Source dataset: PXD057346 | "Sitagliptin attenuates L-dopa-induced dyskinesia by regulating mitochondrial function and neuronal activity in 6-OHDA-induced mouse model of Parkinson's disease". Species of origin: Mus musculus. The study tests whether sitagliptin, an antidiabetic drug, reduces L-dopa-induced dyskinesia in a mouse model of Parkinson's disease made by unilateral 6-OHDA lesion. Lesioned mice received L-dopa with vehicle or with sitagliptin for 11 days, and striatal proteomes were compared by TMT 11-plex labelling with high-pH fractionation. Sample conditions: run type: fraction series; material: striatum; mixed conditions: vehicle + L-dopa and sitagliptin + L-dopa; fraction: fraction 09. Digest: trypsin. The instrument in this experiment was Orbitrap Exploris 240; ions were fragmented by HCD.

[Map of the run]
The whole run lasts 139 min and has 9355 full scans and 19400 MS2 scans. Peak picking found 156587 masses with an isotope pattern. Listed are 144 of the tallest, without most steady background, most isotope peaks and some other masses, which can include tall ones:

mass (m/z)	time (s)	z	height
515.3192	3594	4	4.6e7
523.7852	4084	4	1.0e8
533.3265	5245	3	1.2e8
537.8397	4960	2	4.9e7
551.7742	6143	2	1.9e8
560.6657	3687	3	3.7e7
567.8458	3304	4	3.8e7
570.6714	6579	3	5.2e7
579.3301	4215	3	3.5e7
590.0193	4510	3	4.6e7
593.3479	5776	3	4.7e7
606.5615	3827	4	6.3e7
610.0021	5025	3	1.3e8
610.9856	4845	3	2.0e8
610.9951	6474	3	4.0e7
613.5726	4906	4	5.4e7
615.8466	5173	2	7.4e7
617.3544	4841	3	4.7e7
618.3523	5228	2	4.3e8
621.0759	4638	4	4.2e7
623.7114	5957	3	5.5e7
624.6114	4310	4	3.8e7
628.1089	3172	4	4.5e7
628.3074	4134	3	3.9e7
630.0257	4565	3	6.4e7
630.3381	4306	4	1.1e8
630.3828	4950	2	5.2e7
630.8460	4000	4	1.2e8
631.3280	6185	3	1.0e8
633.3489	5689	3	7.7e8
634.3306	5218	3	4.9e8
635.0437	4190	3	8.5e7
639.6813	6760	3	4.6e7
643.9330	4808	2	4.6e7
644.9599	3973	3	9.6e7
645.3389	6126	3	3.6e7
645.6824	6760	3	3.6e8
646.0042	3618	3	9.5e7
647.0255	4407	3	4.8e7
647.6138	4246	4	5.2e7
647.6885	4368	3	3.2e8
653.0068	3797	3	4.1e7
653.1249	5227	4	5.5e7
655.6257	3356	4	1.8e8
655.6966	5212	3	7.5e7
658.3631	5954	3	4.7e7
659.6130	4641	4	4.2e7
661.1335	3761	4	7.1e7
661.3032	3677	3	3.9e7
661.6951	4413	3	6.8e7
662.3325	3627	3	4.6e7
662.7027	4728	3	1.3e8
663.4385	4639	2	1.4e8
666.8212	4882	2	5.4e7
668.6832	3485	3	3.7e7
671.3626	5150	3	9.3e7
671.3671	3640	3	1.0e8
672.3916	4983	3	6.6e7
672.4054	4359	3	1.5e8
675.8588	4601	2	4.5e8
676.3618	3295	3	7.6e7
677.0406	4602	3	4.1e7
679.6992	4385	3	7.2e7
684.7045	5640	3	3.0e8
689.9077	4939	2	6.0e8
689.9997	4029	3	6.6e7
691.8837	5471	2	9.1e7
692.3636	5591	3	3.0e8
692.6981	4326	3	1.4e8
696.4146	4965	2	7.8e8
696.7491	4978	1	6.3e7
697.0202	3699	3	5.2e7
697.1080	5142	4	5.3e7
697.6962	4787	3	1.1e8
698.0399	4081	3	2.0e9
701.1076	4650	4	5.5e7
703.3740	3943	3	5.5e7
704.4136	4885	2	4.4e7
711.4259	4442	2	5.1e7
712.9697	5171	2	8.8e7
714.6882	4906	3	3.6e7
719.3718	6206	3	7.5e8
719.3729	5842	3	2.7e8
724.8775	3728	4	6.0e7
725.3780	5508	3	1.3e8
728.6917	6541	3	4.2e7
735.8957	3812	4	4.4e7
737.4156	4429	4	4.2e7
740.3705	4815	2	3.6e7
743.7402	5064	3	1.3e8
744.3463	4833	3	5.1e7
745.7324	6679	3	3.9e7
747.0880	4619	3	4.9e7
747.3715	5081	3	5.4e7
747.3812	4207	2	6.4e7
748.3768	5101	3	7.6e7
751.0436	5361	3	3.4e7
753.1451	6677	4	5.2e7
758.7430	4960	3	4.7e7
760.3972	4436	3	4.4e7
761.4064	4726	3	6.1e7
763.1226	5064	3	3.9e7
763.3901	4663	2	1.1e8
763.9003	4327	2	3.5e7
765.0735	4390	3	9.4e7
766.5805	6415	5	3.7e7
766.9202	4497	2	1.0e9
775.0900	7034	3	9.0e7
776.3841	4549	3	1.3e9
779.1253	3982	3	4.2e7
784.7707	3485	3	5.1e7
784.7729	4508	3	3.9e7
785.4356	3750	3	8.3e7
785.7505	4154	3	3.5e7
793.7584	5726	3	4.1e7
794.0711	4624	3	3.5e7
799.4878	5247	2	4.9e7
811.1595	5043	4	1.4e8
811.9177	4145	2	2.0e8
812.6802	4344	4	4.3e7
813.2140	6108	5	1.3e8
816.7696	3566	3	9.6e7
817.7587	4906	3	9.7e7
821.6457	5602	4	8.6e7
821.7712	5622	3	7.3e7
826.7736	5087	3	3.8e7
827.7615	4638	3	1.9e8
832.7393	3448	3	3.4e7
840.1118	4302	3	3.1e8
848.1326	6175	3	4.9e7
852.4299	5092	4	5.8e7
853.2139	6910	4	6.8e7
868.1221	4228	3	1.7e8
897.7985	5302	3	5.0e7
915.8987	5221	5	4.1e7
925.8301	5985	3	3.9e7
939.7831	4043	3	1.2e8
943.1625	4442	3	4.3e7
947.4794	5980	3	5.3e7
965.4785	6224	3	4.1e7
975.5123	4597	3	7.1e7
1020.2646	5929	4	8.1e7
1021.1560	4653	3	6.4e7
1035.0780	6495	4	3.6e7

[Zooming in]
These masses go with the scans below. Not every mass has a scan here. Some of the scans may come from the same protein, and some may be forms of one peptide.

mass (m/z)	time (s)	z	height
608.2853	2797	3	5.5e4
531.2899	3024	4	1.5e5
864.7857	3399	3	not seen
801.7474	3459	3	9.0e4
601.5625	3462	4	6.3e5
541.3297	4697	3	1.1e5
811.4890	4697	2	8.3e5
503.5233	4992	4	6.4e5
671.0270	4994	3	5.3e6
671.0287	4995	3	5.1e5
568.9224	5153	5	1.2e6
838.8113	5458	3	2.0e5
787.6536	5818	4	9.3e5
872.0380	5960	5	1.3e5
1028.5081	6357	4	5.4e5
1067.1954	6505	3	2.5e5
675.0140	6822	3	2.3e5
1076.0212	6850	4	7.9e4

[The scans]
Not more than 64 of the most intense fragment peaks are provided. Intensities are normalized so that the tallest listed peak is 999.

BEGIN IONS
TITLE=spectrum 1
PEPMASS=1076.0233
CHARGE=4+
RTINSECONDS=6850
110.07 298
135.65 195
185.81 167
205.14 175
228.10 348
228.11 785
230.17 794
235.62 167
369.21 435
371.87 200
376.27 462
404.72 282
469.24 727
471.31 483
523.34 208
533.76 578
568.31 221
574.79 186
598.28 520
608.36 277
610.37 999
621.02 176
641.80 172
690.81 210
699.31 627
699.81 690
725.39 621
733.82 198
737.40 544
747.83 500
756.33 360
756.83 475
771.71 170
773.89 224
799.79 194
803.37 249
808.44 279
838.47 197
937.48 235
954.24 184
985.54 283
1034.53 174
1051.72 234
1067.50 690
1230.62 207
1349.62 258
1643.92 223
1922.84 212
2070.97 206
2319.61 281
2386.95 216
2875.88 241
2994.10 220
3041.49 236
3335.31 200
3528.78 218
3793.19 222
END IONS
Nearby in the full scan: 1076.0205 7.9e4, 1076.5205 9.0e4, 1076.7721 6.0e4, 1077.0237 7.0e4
Explained peaks:
mz,ion
376.27,y1 +K(tmt)
523.34,y2 +F
610.37,y3 +S
725.39,y4 +N(deam)
838.47,y5 +L
985.54,y6 +F
471.31,b3 +(tmt)-VAA
608.36,b4 +H
737.40,b5 +E
369.21,b5²⁺
808.44,b6 +A
404.72,b6²⁺
937.48,b7 +E
469.24,b7²⁺
533.76,b8²⁺ +E
598.28,b9²⁺ +E
641.80,b10²⁺ +S
699.31,b11²⁺ +D
756.33,b12²⁺ +N
1230.62,y17-NH3²⁺
747.83,b12-NH3²⁺
110.07,imm(H)
230.17,whole tag
699.81,b11²⁺ 13C
756.83,b12²⁺ 13C
Best candidate: (tmt)-VAAHEAEEESDNIAEDFLEGK(tmt)TEIDDFLN(deam)SFK(tmt)
Chance of being right: 0.99
Alternative assignments: none found

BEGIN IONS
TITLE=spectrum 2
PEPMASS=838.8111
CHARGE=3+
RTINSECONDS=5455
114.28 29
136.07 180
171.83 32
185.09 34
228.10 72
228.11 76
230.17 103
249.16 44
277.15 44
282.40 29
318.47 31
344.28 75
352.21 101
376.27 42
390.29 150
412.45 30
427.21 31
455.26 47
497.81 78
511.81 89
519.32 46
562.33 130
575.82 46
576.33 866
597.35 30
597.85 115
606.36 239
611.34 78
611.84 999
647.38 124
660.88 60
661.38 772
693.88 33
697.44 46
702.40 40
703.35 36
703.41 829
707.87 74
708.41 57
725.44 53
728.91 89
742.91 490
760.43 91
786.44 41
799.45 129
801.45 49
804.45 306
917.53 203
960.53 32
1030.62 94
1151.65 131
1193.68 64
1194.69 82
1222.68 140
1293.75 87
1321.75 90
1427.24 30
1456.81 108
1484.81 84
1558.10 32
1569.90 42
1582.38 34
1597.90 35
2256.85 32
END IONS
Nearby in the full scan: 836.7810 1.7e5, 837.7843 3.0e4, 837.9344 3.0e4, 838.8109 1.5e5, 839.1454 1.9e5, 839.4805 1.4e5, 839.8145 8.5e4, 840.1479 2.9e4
Explained peaks:
mz,ion
376.27,y1 +K(tmt)
606.36,y3 +TE
703.41,y4 +P
352.21,y4²⁺
725.44,b4
455.26,b6²⁺ +PS
511.81,b7²⁺ +L
1151.65,b8 +E
576.33,b8²⁺
1222.68,b9 +A
611.84,b9²⁺
708.41,b4-NH3
697.44,a4
1194.69,a9
185.09,internal PS
249.16,internal IY-CO
277.15,internal IY
427.21,internal PSLE
136.07,imm(Y)
230.17,whole tag
Best candidate: (tmt)-REPIPSLEAIYLLSPTEK(tmt)
Chance of being right: 0.90
Alternative assignments: none found

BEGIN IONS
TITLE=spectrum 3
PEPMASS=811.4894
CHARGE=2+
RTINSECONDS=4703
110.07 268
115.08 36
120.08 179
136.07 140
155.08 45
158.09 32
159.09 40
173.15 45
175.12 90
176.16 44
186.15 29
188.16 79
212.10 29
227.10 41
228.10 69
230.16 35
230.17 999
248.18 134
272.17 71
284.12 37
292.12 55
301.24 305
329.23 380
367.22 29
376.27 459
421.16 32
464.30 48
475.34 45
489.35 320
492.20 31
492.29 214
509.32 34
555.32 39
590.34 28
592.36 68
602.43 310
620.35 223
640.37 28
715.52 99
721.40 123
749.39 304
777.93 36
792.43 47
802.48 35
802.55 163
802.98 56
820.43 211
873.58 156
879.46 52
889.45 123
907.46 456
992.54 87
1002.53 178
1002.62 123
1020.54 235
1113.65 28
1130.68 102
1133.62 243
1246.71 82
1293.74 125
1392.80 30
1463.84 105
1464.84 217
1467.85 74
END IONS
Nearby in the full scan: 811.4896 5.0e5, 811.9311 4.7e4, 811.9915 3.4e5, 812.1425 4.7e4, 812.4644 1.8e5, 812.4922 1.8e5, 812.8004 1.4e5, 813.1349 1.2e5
Explained peaks:
mz,ion
376.27,y1 +K(tmt)
489.35,y2 +L
602.43,y3 +I
715.52,y4 +I
802.55,y5 +S
873.58,y6 +A
1002.62,y7 +E
1130.68,y8 +Q
1293.74,y9 +Y
329.23,b1 +(tmt)-V
492.29,b2 +Y
620.35,b3 +Q
749.39,b4 +E
820.43,b5 +A
907.46,b6 +S
1020.54,b7 +I
1133.62,b8 +I
1246.71,b9 +L
1113.65,y8-NH3
889.45,b6-H2O
1002.53,b7-H2O
301.24,a1
464.30,a2
592.36,a3
721.40,a4
792.43,a5
879.46,a6
992.54,a7
802.48,precursor-H2O²⁺
802.98,precursor-NH3²⁺
292.12,internal YQ
421.16,internal YQE
492.20,internal YQEA
136.07,imm(Y)
230.17,whole tag
Best candidate: (tmt)-VYQEASIILK(tmt)
Chance of being right: 0.99
Alternative assignments: none found

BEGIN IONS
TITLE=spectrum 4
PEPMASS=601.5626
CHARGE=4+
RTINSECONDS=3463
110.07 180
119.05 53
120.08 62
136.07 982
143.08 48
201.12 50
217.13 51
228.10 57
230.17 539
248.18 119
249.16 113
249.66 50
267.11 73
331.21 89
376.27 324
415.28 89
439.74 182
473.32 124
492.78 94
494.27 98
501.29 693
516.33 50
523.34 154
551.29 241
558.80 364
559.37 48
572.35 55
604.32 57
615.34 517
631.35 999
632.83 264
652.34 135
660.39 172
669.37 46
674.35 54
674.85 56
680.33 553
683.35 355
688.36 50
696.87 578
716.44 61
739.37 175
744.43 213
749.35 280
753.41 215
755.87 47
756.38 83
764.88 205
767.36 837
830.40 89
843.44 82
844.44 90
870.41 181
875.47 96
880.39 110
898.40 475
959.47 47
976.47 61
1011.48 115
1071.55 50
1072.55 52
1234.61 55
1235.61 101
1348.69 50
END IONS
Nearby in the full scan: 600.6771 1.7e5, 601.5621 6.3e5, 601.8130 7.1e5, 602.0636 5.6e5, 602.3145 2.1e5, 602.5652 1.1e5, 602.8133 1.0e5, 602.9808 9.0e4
Explained peaks:
mz,ion
376.27,y1 +K(tmt)
523.34,y2 +F
660.39,y3 +H
501.29,y6²⁺ +GQR
558.80,y7²⁺ +D
615.34,y8²⁺ +L
696.87,y9²⁺ +Y
753.41,y10²⁺ +L
331.21,b1 +(tmt)-T
494.27,b2 +Y
551.29,b3 +G
680.33,b4 +E
767.36,b5 +S
898.40,b6 +M
1011.48,b7 +L
492.78,y6-NH3²⁺
688.36,y9-NH3²⁺
749.35,b5-H2O
880.39,b6-H2O
652.34,a4
739.37,a5
870.41,a6
110.07,imm(H)
120.08,imm(F)
136.07,imm(Y)
230.17,whole tag
Best candidate: (tmt)-TYGESMLYLDGQRHFK(tmt)
Chance of being right: 0.99
Alternative assignments: none found

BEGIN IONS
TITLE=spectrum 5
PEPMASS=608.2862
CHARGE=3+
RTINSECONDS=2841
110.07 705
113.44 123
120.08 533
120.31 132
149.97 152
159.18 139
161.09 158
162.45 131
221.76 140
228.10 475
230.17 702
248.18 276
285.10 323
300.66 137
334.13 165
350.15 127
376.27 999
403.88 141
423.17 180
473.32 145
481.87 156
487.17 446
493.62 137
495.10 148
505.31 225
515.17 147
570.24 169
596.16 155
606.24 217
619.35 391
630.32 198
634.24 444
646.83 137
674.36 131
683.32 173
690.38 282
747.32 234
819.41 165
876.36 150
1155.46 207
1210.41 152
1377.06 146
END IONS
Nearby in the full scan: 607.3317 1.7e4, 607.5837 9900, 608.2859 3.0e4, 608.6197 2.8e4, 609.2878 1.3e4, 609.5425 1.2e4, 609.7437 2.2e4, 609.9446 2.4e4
Explained peaks:
mz,ion
376.27,y1 +K(tmt)
505.31,y2 +E
619.35,y3 +N
690.38,y4 +A
285.10,b2 +HM(ox)
487.17,b4 +MA
634.24,b5 +F
747.32,b6 +I
876.36,b7 +E
423.17,b4-CH4SO
570.24,b5-CH4SO
683.32,b6-CH4SO
606.24,a5
350.15,internal MAF
110.07,imm(H)
120.08,imm(F)
230.17,whole tag
Best candidate: HM(ox)MAFIEQEANEK(tmt)
Chance of being right: 0.95
Alternative assignments: none found

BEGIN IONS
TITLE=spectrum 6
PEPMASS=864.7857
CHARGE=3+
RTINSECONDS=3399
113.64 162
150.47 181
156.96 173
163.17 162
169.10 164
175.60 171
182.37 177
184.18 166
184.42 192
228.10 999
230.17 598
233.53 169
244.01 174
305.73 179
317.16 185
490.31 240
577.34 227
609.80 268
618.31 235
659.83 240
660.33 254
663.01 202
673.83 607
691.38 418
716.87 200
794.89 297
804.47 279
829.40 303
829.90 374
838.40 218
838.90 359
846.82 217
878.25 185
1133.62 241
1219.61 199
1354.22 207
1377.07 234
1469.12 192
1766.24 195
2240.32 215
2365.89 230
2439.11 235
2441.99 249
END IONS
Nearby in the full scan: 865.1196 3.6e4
Explained peaks:
mz,ion
490.31,y2 +NK(tmt)
577.34,y3 +S
691.38,y4 +N
804.47,y5 +L
1133.62,y8 +ESL
609.80,b9²⁺
673.83,b10²⁺ +Q
794.89,b12²⁺ +IE
838.40,b13²⁺ +S
829.40,b13-H2O²⁺
829.90,b13-NH3²⁺
230.17,whole tag
838.90,b13²⁺ 13C
Best candidate: (tmt)-TC(cam)RPSTQSAQIESLLNSNK(tmt)
Chance of being right: 0.99
Alternative assignments: none found

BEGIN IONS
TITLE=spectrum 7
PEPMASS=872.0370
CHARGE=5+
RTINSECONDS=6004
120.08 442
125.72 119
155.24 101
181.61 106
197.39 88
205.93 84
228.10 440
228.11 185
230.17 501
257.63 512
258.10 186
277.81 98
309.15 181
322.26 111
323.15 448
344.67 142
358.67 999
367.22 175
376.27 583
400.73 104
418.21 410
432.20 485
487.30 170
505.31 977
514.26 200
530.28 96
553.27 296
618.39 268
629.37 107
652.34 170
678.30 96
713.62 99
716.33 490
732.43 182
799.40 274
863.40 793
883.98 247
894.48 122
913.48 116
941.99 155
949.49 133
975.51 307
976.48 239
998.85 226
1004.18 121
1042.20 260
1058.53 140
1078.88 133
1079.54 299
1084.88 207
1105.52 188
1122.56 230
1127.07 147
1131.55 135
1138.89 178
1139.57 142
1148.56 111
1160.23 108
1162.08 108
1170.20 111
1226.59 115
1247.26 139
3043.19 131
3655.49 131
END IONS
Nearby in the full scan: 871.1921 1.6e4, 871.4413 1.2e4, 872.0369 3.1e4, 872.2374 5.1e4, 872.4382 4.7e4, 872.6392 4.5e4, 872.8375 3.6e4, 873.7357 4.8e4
Explained peaks:
mz,ion
376.27,y1 +K(tmt)
505.31,y2 +E
618.39,y3 +I
732.43,y4 +N
1162.08,y16²⁺
998.85,y20³⁺
367.22,b1 +(tmt)-H
514.26,b2 +M(ox)
257.63,b2²⁺
323.15,b3²⁺ +M
716.33,b4 +A
358.67,b4²⁺
863.40,b5 +F
432.20,b5²⁺
976.48,b6 +I
1105.52,b7 +E
553.27,b7²⁺
487.30,y2-H2O
652.34,b4-CH4SO
799.40,b5-CH4SO
258.10,internal EQ
629.37,internal AK(tmt)AE
120.08,imm(F)
230.17,whole tag
Best candidate: (tmt)-HM(ox)MAFIEQEANEK(tmt)AEEIDAK(tmt)AEEEFNIEK(tmt)
Chance of being right: 0.90
Alternative assignments: none found

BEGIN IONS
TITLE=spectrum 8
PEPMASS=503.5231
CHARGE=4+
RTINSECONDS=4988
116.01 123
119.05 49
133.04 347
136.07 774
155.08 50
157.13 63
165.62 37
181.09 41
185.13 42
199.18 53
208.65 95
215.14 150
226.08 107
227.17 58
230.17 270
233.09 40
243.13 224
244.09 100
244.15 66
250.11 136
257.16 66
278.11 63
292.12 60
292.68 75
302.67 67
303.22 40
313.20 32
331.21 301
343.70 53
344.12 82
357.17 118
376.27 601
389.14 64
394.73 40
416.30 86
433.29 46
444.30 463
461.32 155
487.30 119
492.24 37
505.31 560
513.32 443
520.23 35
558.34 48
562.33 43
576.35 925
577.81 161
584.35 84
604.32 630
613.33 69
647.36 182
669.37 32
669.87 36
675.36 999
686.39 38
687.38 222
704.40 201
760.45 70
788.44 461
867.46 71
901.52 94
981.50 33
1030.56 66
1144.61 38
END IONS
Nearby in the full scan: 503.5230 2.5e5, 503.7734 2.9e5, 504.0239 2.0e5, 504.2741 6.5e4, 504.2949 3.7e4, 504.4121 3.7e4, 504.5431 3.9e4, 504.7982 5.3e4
Explained peaks:
mz,ion
376.27,y1 +K(tmt)
505.31,y2 +E
576.35,y3 +A
704.40,y4 +Q
867.46,y5 +Y
981.50,y6 +N
331.21,b1 +(tmt)-T
444.30,b2 +I
604.32,b3 +C(cam)
675.36,b4 +A
788.44,b5 +I
901.52,b6 +L
1030.56,b7 +E
1144.61,b8 +N
487.30,y2-H2O
244.15,y2-H2O²⁺
558.34,y3-H2O
686.39,y4-H2O
687.38,y4-NH3
343.70,y4-H2O²⁺
303.22,a1
416.30,a2
647.36,a4
760.45,a5
157.13,internal AI-CO
185.13,internal AI
199.18,internal IL-CO
215.14,internal LE-CO
226.08,internal EN-H2O
227.17,internal IL
243.13,internal LE
244.09,internal EN
250.11,internal NY-CO
278.11,internal NY
292.12,internal YQ
357.17,internal LEN
520.23,internal LENY
133.04,imm(C(cam))
136.07,imm(Y)
230.17,whole tag
Best candidate: (tmt)-TIC(cam)AILENYQAEK(tmt)
Chance of being right: 0.99
Alternative assignments: none found

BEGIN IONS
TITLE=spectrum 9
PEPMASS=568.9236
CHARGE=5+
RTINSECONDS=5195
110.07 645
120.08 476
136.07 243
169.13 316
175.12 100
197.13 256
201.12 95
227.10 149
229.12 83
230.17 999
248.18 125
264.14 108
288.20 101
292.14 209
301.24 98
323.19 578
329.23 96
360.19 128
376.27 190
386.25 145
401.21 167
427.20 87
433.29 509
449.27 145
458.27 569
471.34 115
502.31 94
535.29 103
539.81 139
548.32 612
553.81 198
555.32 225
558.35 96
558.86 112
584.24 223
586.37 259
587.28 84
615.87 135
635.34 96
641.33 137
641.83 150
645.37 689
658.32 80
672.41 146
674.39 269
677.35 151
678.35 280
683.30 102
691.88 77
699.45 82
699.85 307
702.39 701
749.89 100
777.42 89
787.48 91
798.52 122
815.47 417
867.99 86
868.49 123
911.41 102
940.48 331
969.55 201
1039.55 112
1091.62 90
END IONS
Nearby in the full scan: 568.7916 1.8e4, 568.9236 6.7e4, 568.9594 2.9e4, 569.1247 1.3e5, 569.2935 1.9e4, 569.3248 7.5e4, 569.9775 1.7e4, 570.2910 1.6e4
Explained peaks:
mz,ion
376.27,y1 +K(tmt)
433.29,y2 +G
548.32,y3 +N(deam)
645.37,y4 +P
323.19,y4²⁺
558.35,y6²⁺ +LK(tmt)
615.87,y7²⁺ +D
672.41,y8²⁺ +L
867.99,y11²⁺ +YEV
329.23,b1 +(tmt)-V
458.27,b2 +E
555.32,b3 +P
702.39,b4 +F
815.47,b5 +L
969.55,b7 +PG
553.81,b8²⁺ +H
635.34,b9²⁺ +Y
699.85,b10²⁺ +E
301.24,a1
674.39,a4
787.48,a5
201.12,internal EV-CO
227.10,internal EP
229.12,internal EV
292.14,internal PGH
471.34,internal LK(tmt)
584.24,internal PGHYE
586.37,internal DLK(tmt)
683.30,internal PGHYEV
699.45,internal LDLK(tmt)
110.07,imm(H)
120.08,imm(F)
136.07,imm(Y)
230.17,whole tag
558.86,y6²⁺ 13C
868.49,y11²⁺ 13C
Best candidate: (tmt)-VEPFLPGHYEVLDLK(tmt)PN(deam)GK(tmt)
Chance of being right: 0.99
Alternative assignments: none found

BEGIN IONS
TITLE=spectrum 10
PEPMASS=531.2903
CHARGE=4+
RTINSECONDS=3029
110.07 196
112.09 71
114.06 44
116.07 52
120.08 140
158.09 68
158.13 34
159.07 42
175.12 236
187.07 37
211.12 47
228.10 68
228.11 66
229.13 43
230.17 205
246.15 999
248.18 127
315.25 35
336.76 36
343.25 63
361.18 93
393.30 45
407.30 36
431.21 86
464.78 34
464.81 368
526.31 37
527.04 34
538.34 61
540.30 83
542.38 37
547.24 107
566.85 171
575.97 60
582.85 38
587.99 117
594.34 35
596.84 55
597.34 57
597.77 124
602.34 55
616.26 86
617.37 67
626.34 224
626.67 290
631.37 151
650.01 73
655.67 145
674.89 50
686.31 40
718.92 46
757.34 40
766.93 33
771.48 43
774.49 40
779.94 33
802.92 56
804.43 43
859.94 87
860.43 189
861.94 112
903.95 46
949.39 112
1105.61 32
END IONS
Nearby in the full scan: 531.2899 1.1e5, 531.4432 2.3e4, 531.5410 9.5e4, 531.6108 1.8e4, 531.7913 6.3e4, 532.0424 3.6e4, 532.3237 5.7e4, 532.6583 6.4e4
Explained peaks:
mz,ion
175.12,y1 +R
246.15,y2 +A
361.18,y3 +D
547.24,y5 +AD
431.21,y8²⁺ +SAR
597.77,y11²⁺ +FGE
343.25,b1 +(tmt)-L
407.30,b3²⁺ +K(tmt)I
464.81,b4²⁺ +D
538.34,b5²⁺ +F
566.85,b6²⁺ +G
631.37,b7²⁺ +E
674.89,b8²⁺ +S
587.99,b12³⁺
626.34,b13³⁺ +D
650.01,b14³⁺ +A
158.09,y1-NH3
229.13,y2-NH3
686.31,y6-NH3
757.34,y7-NH3
779.94,b10-NH3²⁺
315.25,a1
527.04,precursor-NH3⁴⁺
159.07,internal SA
187.07,internal GE
112.09,imm(R-NH3)
120.08,imm(F)
230.17,whole tag
626.67,b13³⁺ 13C
Best candidate: (tmt)-LK(tmt)IDFGESARADDAR
Chance of being right: 0.99
Alternative assignments: none found

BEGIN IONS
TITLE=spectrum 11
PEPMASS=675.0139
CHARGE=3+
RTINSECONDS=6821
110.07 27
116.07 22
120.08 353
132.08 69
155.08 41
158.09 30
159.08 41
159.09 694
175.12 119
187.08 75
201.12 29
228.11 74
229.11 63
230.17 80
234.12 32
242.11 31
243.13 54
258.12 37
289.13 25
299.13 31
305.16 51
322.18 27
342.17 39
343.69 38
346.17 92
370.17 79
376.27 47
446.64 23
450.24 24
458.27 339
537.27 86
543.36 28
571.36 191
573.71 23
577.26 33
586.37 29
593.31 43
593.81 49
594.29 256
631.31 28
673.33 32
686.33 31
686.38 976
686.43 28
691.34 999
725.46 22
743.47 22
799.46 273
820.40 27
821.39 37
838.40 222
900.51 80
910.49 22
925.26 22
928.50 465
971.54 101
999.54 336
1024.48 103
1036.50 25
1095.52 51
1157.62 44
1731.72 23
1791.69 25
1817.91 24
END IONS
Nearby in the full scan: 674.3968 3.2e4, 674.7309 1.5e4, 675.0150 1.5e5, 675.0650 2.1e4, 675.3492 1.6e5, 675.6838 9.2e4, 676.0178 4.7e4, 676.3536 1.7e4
Explained peaks:
mz,ion
175.12,y1 +R
322.18,y2 +F
450.24,y4 +GA
537.27,y5 +S
594.29,y6 +G
691.34,y7 +P
346.17,y7²⁺
838.40,y8 +F
1024.48,y9 +W
1095.52,y10 +A
458.27,b1 +(tmt)-K(succ)
571.36,b2 +L
686.38,b3 +D
343.69,b3²⁺
799.46,b4 +L
928.50,b5 +E
999.54,b6 +A
593.31,b7²⁺ +W
158.09,y1-NH3
305.16,y2-NH3
577.26,y6-NH3
673.33,y7-H2O
820.40,y8-H2O
910.49,b5-H2O
543.36,a2
900.51,a5
971.54,a6
155.08,internal PG
201.12,internal LD-CO
229.11,internal LD
242.11,internal PGS
243.13,internal LE
258.12,internal AW
299.13,internal PGSG
370.17,internal PGSGA
120.08,imm(F)
159.09,imm(W)
230.17,whole tag
593.81,b7²⁺ 13C
Best candidate: (tmt)-K(succ)LDLEAWFPGSGAFR
Chance of being right: 0.90
Alternative assignments: none found

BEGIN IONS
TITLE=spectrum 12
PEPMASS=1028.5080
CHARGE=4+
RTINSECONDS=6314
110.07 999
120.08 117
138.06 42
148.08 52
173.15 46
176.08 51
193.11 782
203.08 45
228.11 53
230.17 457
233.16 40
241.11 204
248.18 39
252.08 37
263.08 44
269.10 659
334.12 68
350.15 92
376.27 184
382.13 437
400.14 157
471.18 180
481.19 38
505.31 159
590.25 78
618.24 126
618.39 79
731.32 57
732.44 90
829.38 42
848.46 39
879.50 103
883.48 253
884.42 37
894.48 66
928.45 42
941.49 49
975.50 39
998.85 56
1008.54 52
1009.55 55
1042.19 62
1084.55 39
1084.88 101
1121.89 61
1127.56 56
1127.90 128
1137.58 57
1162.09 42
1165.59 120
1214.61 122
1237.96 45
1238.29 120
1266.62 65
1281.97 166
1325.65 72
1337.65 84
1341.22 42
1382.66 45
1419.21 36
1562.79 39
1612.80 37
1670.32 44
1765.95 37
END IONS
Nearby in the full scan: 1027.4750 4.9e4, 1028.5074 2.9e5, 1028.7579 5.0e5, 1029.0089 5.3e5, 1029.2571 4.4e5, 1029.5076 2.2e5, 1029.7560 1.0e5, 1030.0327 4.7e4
Compared with scan 7, the neutral mass is about 245.15 Da lighter. The peaks in common include that scan's y1, y2, y3, y4, y16²⁺ and y20³⁺. Shifted by that mass: scan 7's b4 to 471.18, b5 to 618.24, b6 to 731.32.
Explained peaks:
mz,ion
376.27,y1 +K(tmt)
505.31,y2 +E
618.39,y3 +I
732.44,y4 +N
879.50,y5 +F
1008.54,y6 +E
1137.58,y7 +E
1266.62,y8 +E
1337.65,y9 +A
1765.95,y11 +AK(tmt)
883.48,y11²⁺
1162.09,y16²⁺
998.85,y20³⁺
1084.55,y22³⁺ +QE
1127.56,y23³⁺ +E
1237.96,y26³⁺ +AFI
269.10,b2 +HM
400.14,b3 +M
471.18,b4 +A
618.24,b5 +F
731.32,b6 +I
382.13,b3-H2O
241.11,a2
590.25,a5
203.08,internal MA
263.08,internal MM
334.12,internal MMA
350.15,internal MAF
481.19,internal MMAF
110.07,imm(H)
120.08,imm(F)
230.17,whole tag
1009.55,y6 13C
1084.88,y22³⁺ 13C
1127.90,y23³⁺ 13C
1238.29,y26³⁺ 13C
Best candidate: HMMAFIEQEANEK(tmt)AEEIDAK(tmt)AEEEFNIEK(tmt)
Chance of being right: 0.99
Alternative assignments: none found

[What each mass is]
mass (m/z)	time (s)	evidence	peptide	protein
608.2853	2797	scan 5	HM(ox)MAFIEQEANEK(tmt)	Atp6v1e1 (or a close relative)
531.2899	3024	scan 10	(tmt)-LK(tmt)IDFGESARADDAR	Gnai3
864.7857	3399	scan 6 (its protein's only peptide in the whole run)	(tmt)-TC(cam)RPSTQSAQIESLLNSNK(tmt)	Mgat2 (rests on one peptide)
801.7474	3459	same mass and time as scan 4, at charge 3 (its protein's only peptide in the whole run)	(tmt)-TYGESMLYLDGQRHFK(tmt)	Acot9 (or a close relative) (rests on one peptide)
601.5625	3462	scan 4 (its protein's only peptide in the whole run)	(tmt)-TYGESMLYLDGQRHFK(tmt)	Acot9 (or a close relative) (rests on one peptide)
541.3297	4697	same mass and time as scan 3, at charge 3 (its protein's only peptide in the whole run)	(tmt)-VYQEASIILK(tmt)	Atp8a2 (rests on one peptide)
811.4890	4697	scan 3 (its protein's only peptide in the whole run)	(tmt)-VYQEASIILK(tmt)	Atp8a2 (rests on one peptide)
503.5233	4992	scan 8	(tmt)-TIC(cam)AILENYQAEK(tmt)	Sars1
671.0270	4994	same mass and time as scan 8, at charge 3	(tmt)-TIC(cam)AILENYQAEK(tmt)	Sars1
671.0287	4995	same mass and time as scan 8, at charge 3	(tmt)-TIC(cam)AILENYQAEK(tmt)	Sars1
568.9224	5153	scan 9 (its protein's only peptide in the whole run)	(tmt)-VEPFLPGHYEVLDLK(tmt)PN(deam)GK(tmt)	Asns (rests on one peptide)
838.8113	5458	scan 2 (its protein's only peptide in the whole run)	(tmt)-REPIPSLEAIYLLSPTEK(tmt)	Stxbp2 (rests on one peptide)
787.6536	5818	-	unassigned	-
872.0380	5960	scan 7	(tmt)-HM(ox)MAFIEQEANEK(tmt)AEEIDAK(tmt)AEEEFNIEK(tmt)	Atp6v1e1 (or a close relative)
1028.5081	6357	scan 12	HMMAFIEQEANEK(tmt)AEEIDAK(tmt)AEEEFNIEK(tmt)	Atp6v1e1 (or a close relative)
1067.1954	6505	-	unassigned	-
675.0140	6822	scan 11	(tmt)-K(succ)LDLEAWFPGSGAFR	Sars1
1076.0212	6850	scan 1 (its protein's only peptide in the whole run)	(tmt)-VAAHEAEEESDNIAEDFLEGK(tmt)TEIDDFLN(deam)SFK(tmt)	Vps37a (rests on one peptide)

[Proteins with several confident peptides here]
- Scans 5, 7 and 12: 2 peptides of V-type proton ATPase subunit E 1 (Atp6v1e1, P50518). These scans cover residues 14-42 of its 226 residues. Each could also come from a close relative.
- Scans 8 and 11: 2 peptides of Serine--tRNA ligase, cytoplasmic (Sars1, P26638). These scans cover residues 376-390 and 436-448 of its 512 residues.